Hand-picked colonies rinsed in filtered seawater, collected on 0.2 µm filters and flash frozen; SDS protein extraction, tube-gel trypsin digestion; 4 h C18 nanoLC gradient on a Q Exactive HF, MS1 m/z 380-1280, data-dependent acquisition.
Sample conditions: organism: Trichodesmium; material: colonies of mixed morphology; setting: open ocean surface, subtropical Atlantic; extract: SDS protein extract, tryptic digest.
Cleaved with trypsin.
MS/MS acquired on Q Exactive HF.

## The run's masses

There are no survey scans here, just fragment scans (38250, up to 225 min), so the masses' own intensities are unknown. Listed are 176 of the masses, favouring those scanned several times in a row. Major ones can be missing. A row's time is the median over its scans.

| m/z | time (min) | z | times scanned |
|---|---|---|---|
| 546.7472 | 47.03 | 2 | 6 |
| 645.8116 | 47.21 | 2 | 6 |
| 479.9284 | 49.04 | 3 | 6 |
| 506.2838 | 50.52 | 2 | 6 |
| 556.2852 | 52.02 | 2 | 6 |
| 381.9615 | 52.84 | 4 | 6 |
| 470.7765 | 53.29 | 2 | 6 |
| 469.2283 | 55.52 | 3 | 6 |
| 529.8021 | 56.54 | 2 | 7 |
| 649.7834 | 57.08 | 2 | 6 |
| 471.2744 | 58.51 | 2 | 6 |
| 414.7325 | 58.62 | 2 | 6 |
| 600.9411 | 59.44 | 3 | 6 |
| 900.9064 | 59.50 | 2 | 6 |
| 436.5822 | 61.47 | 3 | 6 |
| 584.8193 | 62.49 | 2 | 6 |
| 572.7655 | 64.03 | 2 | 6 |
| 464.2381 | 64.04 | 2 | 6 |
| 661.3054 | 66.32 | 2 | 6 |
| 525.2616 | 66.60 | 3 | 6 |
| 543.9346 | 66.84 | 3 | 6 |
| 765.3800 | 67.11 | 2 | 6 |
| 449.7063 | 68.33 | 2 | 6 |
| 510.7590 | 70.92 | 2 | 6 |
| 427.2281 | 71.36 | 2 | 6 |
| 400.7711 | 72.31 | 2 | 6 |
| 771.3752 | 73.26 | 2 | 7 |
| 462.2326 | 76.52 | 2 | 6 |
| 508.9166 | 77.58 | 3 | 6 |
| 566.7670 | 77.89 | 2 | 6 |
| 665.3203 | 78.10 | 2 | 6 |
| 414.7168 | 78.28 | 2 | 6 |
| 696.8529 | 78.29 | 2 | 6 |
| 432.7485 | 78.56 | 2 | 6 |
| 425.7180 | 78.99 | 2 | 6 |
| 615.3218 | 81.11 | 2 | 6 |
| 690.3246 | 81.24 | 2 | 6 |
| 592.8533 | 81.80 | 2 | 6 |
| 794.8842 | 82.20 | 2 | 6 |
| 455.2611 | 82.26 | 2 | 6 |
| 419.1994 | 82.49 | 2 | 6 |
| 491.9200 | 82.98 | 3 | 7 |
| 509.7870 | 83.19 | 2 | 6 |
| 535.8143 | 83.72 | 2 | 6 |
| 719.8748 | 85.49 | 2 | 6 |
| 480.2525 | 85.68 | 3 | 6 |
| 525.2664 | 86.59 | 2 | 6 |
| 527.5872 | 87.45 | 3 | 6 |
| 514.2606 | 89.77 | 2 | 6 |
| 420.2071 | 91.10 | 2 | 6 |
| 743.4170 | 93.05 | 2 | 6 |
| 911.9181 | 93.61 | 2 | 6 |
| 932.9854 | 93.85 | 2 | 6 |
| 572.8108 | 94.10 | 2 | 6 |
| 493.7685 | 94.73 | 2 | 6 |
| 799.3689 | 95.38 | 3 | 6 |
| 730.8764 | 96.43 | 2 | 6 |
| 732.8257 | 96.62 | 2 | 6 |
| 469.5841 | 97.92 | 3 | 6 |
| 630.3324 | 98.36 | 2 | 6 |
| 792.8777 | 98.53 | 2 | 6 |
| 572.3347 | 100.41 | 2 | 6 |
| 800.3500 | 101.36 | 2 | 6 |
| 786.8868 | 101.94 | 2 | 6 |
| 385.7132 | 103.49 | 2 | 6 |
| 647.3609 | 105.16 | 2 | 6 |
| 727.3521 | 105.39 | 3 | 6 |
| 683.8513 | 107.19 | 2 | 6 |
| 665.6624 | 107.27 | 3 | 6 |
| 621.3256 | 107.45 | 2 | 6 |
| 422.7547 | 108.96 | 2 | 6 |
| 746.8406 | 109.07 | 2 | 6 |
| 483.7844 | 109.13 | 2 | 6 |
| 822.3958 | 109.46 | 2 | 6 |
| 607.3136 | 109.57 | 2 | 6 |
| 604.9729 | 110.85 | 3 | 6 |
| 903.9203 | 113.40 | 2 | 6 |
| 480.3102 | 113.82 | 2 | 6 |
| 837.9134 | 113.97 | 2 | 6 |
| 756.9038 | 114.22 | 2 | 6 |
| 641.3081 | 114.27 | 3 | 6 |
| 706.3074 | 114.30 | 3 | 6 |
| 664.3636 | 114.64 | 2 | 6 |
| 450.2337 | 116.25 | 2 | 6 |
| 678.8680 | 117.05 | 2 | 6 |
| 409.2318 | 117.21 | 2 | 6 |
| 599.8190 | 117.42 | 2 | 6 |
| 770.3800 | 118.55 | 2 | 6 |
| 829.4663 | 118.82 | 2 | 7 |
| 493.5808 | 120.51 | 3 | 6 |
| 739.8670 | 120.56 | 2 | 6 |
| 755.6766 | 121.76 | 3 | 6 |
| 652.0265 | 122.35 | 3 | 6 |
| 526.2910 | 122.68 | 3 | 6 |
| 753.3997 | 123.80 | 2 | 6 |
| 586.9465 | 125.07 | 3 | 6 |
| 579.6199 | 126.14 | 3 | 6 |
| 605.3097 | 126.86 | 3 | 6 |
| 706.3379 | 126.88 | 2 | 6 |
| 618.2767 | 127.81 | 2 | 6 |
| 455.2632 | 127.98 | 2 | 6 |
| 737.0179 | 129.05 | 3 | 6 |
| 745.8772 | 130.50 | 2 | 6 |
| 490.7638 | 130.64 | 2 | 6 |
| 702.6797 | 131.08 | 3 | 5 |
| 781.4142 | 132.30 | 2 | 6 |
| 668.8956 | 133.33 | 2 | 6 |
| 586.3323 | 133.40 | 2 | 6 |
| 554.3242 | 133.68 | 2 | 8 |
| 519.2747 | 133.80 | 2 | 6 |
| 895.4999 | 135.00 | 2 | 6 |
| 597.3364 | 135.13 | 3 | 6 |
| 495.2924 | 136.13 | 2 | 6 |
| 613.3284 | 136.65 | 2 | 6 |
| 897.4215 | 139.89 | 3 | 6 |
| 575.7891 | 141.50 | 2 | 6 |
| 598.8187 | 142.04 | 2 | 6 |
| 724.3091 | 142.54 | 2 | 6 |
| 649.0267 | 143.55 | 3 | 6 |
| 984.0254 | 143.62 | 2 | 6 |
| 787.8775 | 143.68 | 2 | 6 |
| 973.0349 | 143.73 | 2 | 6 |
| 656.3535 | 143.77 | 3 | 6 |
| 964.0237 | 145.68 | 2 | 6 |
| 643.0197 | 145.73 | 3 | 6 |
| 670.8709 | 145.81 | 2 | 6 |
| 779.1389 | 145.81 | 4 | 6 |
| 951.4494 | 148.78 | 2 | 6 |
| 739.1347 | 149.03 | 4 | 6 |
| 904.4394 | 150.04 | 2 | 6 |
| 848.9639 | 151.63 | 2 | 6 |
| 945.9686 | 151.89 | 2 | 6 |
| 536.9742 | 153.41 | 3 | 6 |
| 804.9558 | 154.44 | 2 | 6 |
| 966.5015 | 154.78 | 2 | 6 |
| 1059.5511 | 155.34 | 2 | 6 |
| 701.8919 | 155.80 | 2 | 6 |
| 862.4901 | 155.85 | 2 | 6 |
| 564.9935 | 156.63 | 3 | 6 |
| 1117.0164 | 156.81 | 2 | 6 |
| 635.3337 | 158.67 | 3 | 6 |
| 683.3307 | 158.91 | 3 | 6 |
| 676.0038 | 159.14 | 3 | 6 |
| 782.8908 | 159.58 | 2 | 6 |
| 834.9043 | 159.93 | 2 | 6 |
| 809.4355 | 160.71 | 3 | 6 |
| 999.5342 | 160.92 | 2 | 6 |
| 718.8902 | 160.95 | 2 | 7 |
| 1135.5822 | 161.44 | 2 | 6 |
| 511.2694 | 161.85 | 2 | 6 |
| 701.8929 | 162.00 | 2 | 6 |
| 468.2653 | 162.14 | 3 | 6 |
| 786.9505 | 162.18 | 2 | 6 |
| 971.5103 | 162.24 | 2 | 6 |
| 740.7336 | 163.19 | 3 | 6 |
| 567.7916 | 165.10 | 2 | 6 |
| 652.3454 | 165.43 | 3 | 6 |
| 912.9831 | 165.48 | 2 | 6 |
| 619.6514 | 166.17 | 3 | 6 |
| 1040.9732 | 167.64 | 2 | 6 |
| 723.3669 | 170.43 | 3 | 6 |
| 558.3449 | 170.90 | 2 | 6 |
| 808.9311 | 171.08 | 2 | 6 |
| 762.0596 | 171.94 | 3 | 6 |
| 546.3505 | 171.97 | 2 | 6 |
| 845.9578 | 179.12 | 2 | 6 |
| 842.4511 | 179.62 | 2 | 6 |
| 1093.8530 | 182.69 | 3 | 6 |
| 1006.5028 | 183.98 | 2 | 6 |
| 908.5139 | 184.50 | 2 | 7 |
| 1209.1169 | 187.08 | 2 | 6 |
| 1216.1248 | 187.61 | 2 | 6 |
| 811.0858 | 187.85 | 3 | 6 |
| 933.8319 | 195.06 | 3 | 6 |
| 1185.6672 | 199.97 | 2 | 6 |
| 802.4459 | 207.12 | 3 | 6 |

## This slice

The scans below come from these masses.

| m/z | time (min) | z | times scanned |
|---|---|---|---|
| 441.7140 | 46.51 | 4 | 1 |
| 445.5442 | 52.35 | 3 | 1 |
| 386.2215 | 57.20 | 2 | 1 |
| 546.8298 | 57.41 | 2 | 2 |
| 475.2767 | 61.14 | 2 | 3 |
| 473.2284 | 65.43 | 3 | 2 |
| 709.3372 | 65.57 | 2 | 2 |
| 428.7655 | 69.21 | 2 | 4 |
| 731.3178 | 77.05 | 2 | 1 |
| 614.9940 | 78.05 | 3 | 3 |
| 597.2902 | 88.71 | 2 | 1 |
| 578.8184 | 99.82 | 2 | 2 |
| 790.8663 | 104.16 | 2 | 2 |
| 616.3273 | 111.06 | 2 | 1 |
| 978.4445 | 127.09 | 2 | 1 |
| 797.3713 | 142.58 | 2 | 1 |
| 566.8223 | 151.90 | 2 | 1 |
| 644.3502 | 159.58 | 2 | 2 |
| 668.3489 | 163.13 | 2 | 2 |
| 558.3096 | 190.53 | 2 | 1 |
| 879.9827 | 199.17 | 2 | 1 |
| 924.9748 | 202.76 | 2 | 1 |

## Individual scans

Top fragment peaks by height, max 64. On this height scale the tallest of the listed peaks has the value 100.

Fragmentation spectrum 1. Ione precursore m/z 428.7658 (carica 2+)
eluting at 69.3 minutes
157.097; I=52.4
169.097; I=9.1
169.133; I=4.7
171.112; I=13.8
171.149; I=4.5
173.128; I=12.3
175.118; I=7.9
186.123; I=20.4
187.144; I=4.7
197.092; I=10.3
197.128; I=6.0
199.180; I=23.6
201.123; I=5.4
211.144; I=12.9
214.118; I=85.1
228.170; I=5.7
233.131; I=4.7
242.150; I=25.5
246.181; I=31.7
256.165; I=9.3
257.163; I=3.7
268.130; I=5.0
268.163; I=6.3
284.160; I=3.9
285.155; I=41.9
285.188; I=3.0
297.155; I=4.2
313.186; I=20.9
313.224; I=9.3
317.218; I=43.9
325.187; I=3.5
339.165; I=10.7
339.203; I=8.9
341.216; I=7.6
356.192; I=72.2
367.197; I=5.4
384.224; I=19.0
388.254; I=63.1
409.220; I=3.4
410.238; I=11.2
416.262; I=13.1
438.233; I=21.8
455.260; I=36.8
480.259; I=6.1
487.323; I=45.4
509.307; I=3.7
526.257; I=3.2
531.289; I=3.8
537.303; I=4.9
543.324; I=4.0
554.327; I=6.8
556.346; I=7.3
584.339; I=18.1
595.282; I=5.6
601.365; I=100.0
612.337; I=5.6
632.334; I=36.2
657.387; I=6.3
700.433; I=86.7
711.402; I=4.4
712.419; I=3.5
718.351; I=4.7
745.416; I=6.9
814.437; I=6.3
Call: GVVNVAAVK - very high, 99%
Fragment assignments: b_2 157.097, internal-VA 171.112, internal-VN-CO 186.123, internal-VN 214.118, a_3 228.170, internal-VAA 242.150, y_2 246.181, b_3 256.165, internal-NVA 285.155, internal-VVN 313.186, y_3 317.218, internal-VAAV 341.216, internal-NVAA 356.192, internal-VNVA 384.224, y_4 388.254, y_5 487.323, y_6-NH3 584.339, y_6 601.365, y_7 700.433

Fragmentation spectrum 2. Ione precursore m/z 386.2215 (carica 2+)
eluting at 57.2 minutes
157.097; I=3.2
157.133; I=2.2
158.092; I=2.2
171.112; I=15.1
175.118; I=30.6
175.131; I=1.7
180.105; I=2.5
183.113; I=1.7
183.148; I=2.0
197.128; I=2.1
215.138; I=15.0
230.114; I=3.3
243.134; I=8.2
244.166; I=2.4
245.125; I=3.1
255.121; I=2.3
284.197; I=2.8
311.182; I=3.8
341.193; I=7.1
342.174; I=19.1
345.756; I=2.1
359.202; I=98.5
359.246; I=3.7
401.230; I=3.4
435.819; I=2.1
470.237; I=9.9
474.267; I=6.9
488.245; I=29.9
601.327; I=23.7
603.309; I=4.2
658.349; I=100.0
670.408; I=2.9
Call: LGLEPSR - very high, 98%
Fragment assignments: y_1-NH3 158.092, b_2 171.112, y_1 175.118, internal-LE-CO 215.138, internal-LE 243.134, y_2-NH3 245.125, b_3 284.197, y_3-H2O 341.193, y_3-NH3 342.174, y_3 359.202, y_4-H2O 470.237, y_4 488.245, y_5 601.327, y_6 658.349

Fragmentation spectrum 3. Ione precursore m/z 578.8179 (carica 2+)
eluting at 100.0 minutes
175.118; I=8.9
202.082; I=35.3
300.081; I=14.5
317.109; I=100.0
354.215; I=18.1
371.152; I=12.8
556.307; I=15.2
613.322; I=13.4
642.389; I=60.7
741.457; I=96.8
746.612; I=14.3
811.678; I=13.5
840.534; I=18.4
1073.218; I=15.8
Call: SNDVVALSPVR - very high, 99%
Fragment assignments: y_1 175.118, b_2 202.082, b_3-NH3 300.081, b_3 317.109, y_3-NH3 354.215, y_6 642.389, y_7 741.457, y_8 840.534

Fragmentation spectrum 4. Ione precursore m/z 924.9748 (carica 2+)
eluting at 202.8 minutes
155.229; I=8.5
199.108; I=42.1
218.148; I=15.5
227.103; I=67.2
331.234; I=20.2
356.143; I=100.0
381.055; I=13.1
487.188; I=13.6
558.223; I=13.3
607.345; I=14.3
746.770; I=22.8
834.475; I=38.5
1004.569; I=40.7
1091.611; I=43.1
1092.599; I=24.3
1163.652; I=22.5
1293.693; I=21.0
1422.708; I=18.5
Call: ISPEEMASGLGAVFQ[Deamidated]LAK - high, 90%
Fragment assignments: y_2 218.148, y_3 331.234, internal-PEE 356.143, internal-PEEM 487.188, internal-PEEMA 558.223, y_5 607.345, y_8 834.475, y_10 1004.569, y_11 1091.611, y_13 1293.693, y_14 1422.708

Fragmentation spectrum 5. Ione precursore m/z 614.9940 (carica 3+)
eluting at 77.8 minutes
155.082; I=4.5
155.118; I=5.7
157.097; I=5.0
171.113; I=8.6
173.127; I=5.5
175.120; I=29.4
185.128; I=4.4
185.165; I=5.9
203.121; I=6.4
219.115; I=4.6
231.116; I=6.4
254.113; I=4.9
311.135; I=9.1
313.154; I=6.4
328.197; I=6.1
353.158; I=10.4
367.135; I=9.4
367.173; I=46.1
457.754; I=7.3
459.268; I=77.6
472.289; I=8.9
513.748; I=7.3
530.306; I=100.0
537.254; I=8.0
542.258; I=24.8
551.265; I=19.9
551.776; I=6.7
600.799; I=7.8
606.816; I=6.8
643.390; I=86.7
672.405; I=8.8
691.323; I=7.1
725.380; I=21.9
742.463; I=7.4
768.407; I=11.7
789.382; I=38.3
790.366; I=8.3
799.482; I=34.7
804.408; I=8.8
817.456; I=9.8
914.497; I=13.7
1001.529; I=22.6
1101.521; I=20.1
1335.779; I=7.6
Call: VMM[Oxidation]RPASPGTGVIAGGAVR - moderate, 65% / VMM[Dioxidation]RPAAPGTGVIAGGAVR - very low, 20% / anything else - very low, 15%
Fragment assignments for the leading candidate: internal-PG 155.082, internal-GV 157.097, internal-AV 171.113, y_1 175.120, internal-IA 185.128, a_2 203.121, b_2 231.116, internal-ASPG 313.154, y_3-NH3 328.197, y_5 459.268, b_10-H2O++ 513.748, y_6 530.306, b_11-H2O++ 542.258, b_11++ 551.265, b_12++ 600.799, y_7 643.390, b_7-CH4SO 725.380, y_8 742.463, b_7 789.382, y_9 799.482, b_11 1101.521

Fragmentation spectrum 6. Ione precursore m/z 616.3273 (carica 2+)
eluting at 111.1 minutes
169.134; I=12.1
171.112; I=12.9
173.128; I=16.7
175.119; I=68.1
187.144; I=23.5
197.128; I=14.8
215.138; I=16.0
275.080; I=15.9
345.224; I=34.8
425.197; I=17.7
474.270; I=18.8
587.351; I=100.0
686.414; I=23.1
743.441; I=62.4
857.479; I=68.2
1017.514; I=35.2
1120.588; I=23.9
Call: LTC[Carbamidomethyl]NGVLEGIR - very high, 99%
Fragment assignments: internal-GI 171.112, y_1 175.119, a_2 187.144, b_2-H2O 197.128, b_2 215.138, internal-C[Carbamidomethyl]N 275.080, y_3 345.224, y_4 474.270, y_5 587.351, y_6 686.414, y_7 743.441, y_8 857.479, y_9 1017.514

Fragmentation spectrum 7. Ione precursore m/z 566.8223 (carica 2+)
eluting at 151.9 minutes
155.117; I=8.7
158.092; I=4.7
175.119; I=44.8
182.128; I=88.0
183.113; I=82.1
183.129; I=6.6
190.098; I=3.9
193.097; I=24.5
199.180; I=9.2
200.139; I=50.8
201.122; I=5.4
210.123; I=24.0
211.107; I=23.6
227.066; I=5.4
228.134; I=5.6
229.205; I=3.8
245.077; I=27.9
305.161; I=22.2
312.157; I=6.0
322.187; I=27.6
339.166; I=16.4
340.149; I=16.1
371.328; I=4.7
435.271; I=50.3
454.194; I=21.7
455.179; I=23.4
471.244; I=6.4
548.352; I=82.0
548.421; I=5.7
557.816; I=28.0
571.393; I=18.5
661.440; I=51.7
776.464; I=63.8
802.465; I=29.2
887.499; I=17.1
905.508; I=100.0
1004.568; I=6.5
Call: QVEDIIIFR - very high, 99%
Fragment assignments: y_1-NH3 158.092, y_1 175.119, a_2 200.139, b_2-H2O 210.123, b_2-NH3 211.107, internal-ED-H2O 227.066, b_2 228.134, internal-ED 245.077, y_2-NH3 305.161, y_2 322.187, b_3-H2O 339.166, b_3-NH3 340.149, y_3 435.271, b_4-H2O 454.194, b_4-NH3 455.179, internal-EDII 471.244, y_4 548.352, precursor-H2O++ 557.816, y_5 661.440, y_6 776.464, y_7-H2O 887.499, y_7 905.508, y_8 1004.568

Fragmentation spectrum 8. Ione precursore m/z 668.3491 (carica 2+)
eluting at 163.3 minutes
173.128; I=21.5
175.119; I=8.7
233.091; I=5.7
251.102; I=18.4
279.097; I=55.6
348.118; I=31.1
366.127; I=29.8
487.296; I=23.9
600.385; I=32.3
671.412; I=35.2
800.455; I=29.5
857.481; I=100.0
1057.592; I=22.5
Call: YDSLGQ[Deamidated]AIAQLR - very high, 98%
Fragment assignments: y_1 175.119, a_2 251.102, b_2 279.097, b_3-H2O 348.118, b_3 366.127, y_4 487.296, y_5 600.385, y_6 671.412, y_7 800.455, y_8 857.481, y_10 1057.592

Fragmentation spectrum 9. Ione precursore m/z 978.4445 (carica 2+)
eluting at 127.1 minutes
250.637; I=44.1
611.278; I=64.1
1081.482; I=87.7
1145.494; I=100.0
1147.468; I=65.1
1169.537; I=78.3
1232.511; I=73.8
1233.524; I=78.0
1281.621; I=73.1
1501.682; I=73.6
Call: FDKGYISPYFATDM[Oxidation]ER - low, 60% / anything else - low, 40%
Fragment assignments: b_5 611.278, y_9 1145.494, y_10 1232.511, y_10 M+1 1233.524

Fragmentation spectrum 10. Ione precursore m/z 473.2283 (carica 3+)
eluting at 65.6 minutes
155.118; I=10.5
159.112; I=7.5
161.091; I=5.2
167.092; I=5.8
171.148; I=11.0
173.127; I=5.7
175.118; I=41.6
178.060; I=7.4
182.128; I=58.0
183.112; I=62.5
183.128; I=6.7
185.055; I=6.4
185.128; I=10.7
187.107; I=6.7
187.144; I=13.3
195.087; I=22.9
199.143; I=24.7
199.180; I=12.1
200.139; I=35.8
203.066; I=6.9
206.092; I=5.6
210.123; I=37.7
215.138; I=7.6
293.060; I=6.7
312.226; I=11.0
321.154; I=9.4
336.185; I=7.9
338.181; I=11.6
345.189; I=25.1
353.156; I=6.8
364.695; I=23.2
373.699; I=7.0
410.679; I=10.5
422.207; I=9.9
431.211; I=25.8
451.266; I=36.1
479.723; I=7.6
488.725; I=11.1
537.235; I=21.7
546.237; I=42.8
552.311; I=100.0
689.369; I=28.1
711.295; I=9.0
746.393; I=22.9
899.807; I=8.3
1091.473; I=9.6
Call: QVVDDDGHTLYR - very high, 99%
Fragment assignments: internal-GH-CO 167.092, internal-VV-CO 171.148, y_1 175.118, internal-TL-CO 187.144, internal-GH 195.087, internal-VV 199.143, a_2 200.139, b_2-H2O 210.123, internal-TL 215.138, y_2-NH3 321.154, y_5-H2O++ 336.185, y_2 338.181, y_5++ 345.189, y_6-H2O++ 364.695, y_6++ 373.699, y_7-H2O++ 422.207, y_7++ 431.211, y_3 451.266, y_8-H2O++ 479.723, y_8++ 488.725, y_9-H2O++ 537.235, y_9++ 546.237, y_4 552.311, y_5 689.369, b_7-H2O 711.295, y_6 746.393, y_9 1091.473

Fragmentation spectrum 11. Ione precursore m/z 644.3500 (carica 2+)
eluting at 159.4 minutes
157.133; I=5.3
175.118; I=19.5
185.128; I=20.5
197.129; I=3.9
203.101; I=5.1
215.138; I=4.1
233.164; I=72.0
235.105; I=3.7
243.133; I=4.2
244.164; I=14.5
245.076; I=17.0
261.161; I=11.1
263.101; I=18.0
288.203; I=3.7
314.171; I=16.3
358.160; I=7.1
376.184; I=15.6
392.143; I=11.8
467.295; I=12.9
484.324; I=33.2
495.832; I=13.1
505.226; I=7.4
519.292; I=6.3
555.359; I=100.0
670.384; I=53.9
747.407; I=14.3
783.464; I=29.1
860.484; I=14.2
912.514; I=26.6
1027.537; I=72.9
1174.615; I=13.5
Call: LFDELDAPVLR - very high, 99%
Fragment assignments: y_1 175.118, internal-PV 197.129, internal-EL-CO 215.138, a_2 233.164, internal-FD-CO 235.105, internal-EL 243.133, internal-DE 245.076, b_2 261.161, internal-FD 263.101, y_2 288.203, internal-DEL 358.160, b_3 376.184, internal-FDE 392.143, y_4-NH3 467.295, y_4 484.324, b_4 505.226, y_5 555.359, y_6 670.384, y_7 783.464, y_8 912.514, y_9 1027.537, y_10 1174.615

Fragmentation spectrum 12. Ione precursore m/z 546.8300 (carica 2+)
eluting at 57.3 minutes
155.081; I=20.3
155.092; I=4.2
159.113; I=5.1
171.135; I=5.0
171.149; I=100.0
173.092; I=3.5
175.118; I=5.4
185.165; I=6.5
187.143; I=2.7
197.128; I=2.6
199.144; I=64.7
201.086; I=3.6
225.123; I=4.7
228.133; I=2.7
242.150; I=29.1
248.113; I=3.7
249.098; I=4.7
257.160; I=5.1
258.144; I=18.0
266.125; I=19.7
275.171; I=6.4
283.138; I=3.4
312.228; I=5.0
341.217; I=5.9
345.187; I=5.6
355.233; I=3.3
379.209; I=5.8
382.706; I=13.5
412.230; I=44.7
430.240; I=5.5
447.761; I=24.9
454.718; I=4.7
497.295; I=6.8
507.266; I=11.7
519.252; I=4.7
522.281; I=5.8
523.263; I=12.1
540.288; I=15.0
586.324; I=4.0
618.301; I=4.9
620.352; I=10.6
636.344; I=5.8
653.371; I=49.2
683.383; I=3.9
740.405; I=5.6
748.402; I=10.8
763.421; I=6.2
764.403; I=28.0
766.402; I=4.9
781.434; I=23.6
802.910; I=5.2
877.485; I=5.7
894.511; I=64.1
Call: VVLQLQHQK - very high, 99%
Fragment assignments: a_2 171.149, b_2 199.144, internal-LQ 242.150, y_2-H2O 257.160, y_2-NH3 258.144, internal-QH 266.125, y_2 275.171, b_3 312.228, internal-VLQ 341.217, internal-LQL 355.233, internal-LQH 379.209, y_6-NH3++ 382.706, y_3 412.230, y_7++ 447.761, y_8++ 497.295, internal-QLQH 507.266, y_4-H2O 522.281, y_4-NH3 523.263, y_4 540.288, y_5-NH3 636.344, y_5 653.371, y_6-NH3 764.403, y_6 781.434, y_7-NH3 877.485, y_7 894.511

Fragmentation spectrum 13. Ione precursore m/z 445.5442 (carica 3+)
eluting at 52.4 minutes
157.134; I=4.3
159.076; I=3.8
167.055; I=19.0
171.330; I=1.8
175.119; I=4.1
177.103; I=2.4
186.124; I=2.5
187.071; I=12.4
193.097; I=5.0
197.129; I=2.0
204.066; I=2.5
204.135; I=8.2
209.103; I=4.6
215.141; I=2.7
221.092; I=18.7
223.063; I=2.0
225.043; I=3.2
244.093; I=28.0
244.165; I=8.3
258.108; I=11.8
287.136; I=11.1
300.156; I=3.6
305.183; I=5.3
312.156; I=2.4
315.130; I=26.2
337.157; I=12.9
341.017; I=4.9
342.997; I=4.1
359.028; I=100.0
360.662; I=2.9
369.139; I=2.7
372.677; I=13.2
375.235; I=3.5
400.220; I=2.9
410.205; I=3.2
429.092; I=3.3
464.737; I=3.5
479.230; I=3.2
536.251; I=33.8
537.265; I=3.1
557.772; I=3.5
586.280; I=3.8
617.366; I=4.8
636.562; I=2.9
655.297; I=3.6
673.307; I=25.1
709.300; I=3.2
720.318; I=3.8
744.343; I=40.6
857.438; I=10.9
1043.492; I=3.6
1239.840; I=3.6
Call: YGADAIAHGC[Propionamide]TGK - high, 90%
Fragment assignments: y_2-H2O 186.124, a_2 193.097, y_2 204.135, b_2 221.092, internal-GAD 244.093, internal-ADA 258.108, internal-DAI 300.156, y_3 305.183, internal-GADA 315.130, y_6++ 337.157, y_7++ 372.677, y_9++ 464.737, y_4 479.230, y_5 536.251, y_11++ 557.772, y_12++ 586.280, y_6-H2O 655.297, y_6 673.307, y_7 744.343, y_8 857.438, y_10 1043.492

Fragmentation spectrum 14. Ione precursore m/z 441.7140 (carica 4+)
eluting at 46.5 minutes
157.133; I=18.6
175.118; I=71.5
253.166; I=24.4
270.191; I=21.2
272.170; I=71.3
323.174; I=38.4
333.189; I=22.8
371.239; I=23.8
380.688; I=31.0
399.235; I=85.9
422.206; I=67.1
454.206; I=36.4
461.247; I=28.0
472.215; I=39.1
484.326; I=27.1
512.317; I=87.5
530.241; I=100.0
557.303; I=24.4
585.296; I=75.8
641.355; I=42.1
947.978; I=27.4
Call: IRELESEM[Oxidation]DAENRR - very high, 99%
Fragment assignments: y_1 175.118, b_2-NH3 253.166, b_2 270.191, y_5++ 323.174, a_3 371.239, y_6++ 380.688, b_3 399.235, y_7-CH4SO++ 422.206, y_7++ 454.206, a_4 484.326, b_4 512.317, b_5 641.355

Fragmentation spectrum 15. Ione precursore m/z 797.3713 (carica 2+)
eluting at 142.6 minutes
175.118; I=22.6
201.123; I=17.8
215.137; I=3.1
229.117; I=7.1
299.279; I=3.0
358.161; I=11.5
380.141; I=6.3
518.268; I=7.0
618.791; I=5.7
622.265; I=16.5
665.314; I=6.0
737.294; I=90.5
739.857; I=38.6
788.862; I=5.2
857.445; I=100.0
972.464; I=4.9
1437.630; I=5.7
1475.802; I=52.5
Call: DIELEDPLENTGAR, carrying a sodium ion in place of a proton (+21.982 Da) at an undetermined site - high, 90%
Fragment assignments: y_1 175.118, a_2 201.123, b_2 229.117, b_3 358.161, internal-LE[Cation:Na]D 380.141, y_5 518.268, y_11++ 618.791, b_5 622.265, b_6 737.294, y_13++ 739.857, precursor-NH3++ 788.862, y_8 857.445, y_9 972.464

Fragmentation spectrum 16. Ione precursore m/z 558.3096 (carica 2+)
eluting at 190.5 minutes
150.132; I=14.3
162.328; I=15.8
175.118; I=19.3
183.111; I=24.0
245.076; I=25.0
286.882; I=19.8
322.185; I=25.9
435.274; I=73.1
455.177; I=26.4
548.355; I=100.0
Relative to scan 7, this peptide measures about 17.03 Da lighter. The peaks in common include scan 7's y_1, y_2, y_3 and y_4.
Call: [Gln->pyro-Glu]-QVEDIIIFR - very high, 98%
Fragment assignments: y_1 175.118, a_2 183.111, internal-ED 245.076, y_2 322.185, y_3 435.274, b_4 455.177, y_4 548.355

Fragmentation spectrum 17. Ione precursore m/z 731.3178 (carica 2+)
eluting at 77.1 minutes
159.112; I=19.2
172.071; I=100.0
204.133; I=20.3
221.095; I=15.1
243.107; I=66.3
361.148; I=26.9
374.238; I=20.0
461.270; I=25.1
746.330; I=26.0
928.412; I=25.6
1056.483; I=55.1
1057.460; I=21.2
Call: GNAYGAGC[Carbamidomethyl]SYSGLGK - high, 90%
Fragment assignments: b_2 172.071, y_2 204.133, b_3 243.107, y_4 374.238, y_5 461.270, y_9 928.412

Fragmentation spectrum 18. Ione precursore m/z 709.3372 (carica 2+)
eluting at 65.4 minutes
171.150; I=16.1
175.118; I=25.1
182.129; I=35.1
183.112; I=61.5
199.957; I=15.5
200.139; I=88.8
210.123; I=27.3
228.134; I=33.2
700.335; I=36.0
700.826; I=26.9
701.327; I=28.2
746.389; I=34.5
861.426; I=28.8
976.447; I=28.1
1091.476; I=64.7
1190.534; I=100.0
The same neutral mass as scan 10, in a different charge state and at about the same time. Recurring here: scan 10's y_1, y_6 and y_9.
Call: QVVDDDGHTLYR - very high, 99%
Fragment assignments: y_1 175.118, a_2 200.139, b_2-H2O 210.123, b_2 228.134, precursor-H2O++ 700.335, precursor-NH3++ 700.826, precursor-NH3++ M+1 701.327, y_6 746.389, y_7 861.426, y_8 976.447, y_9 1091.476, y_10 1190.534

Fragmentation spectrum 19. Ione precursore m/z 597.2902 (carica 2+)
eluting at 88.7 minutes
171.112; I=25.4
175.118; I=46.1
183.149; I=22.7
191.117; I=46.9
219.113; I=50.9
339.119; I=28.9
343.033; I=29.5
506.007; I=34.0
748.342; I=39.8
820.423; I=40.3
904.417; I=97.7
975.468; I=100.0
Call: FAAGVNAC[Carbamidomethyl]LDR - high, 90%
Fragment assignments: y_1 175.118, a_2 191.117, b_2 219.113, y_6 748.342, y_9 975.468

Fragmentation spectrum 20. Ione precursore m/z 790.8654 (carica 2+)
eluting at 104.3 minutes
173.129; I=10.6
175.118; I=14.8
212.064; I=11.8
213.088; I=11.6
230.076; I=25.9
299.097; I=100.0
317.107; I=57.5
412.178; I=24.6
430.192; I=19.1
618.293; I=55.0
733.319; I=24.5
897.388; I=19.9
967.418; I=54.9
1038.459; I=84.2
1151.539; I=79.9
Call: DNSIIAAYDQSNNR - very high, 99%
Fragment assignments: y_1 175.118, b_2-H2O 212.064, b_2 230.076, b_3-H2O 299.097, b_3 317.107, b_4-H2O 412.178, b_4 430.192, y_5 618.293, y_6 733.319, y_8 967.418, y_9 1038.459, y_10 1151.539

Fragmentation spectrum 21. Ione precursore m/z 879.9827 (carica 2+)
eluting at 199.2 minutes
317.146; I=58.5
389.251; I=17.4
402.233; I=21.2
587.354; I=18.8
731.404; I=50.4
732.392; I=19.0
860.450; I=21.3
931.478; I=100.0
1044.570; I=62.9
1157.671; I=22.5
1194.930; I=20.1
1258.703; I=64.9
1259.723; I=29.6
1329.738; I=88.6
Call: STAGIATLLAEGIGDTIR - very high, 99%
Fragment assignments: b_4 317.146, y_3 389.251, y_7 731.404, y_8 860.450, y_9 931.478, y_10 1044.570, y_12 1258.703, y_13 1329.738

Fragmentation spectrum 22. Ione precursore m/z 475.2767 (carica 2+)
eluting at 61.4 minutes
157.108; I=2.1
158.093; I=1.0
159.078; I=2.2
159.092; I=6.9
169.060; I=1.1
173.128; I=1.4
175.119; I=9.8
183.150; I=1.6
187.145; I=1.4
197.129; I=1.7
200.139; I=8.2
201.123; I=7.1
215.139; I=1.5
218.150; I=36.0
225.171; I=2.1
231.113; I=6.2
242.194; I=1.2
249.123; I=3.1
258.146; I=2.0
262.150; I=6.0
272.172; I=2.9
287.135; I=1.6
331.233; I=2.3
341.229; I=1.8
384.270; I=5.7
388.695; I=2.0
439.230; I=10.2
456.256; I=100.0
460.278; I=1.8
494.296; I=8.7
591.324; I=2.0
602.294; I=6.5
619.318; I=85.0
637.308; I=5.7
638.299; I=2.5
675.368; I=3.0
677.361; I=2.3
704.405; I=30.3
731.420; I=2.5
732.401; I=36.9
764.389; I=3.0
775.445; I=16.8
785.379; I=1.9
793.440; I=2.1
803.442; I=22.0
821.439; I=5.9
Call: RIADYIAK - very high, 99%
Fragment assignments: y_2-H2O 200.139, y_2-NH3 201.123, y_2 218.150, a_2 242.194, y_3 331.233, b_3 341.229, b_4-NH3 439.230, b_4 456.256, y_4 494.296, a_5 591.324, b_5-NH3 602.294, b_5 619.318, a_6 704.405, b_6 732.401, a_7 775.445, y_7 793.440, b_7 803.442

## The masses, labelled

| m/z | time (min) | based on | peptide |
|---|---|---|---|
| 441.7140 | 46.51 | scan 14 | IRELESEM[Oxidation]DAENRR |
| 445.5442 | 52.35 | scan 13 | YGADAIAHGC[Propionamide]TGK |
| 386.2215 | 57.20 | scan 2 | LGLEPSR |
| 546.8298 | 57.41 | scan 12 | VVLQLQHQK |
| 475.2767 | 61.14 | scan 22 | RIADYIAK |
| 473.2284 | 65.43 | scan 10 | QVVDDDGHTLYR |
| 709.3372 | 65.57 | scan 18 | QVVDDDGHTLYR |
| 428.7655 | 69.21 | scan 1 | GVVNVAAVK |
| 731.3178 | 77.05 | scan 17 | GNAYGAGC[Carbamidomethyl]SYSGLGK |
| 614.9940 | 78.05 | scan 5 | VMM[Oxidation]RPASPGTGVIAGGAVR (uncertain) |
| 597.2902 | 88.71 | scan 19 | FAAGVNAC[Carbamidomethyl]LDR |
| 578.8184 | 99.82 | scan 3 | SNDVVALSPVR |
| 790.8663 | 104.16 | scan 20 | DNSIIAAYDQSNNR |
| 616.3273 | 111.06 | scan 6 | LTC[Carbamidomethyl]NGVLEGIR |
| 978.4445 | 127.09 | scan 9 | FDKGYISPYFATDM[Oxidation]ER (uncertain) |
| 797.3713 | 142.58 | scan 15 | DIELEDPLENTGAR and a sodium ion in place of a proton (+21.982 Da), position not fixed by the fragments |
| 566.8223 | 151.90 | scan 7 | QVEDIIIFR |
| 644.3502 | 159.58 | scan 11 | LFDELDAPVLR |
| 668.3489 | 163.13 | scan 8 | YDSLGQ[Deamidated]AIAQLR |
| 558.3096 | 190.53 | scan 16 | [Gln->pyro-Glu]-QVEDIIIFR |
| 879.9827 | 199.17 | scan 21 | STAGIATLLAEGIGDTIR |
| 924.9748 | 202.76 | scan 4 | ISPEEMASGLGAVFQ[Deamidated]LAK |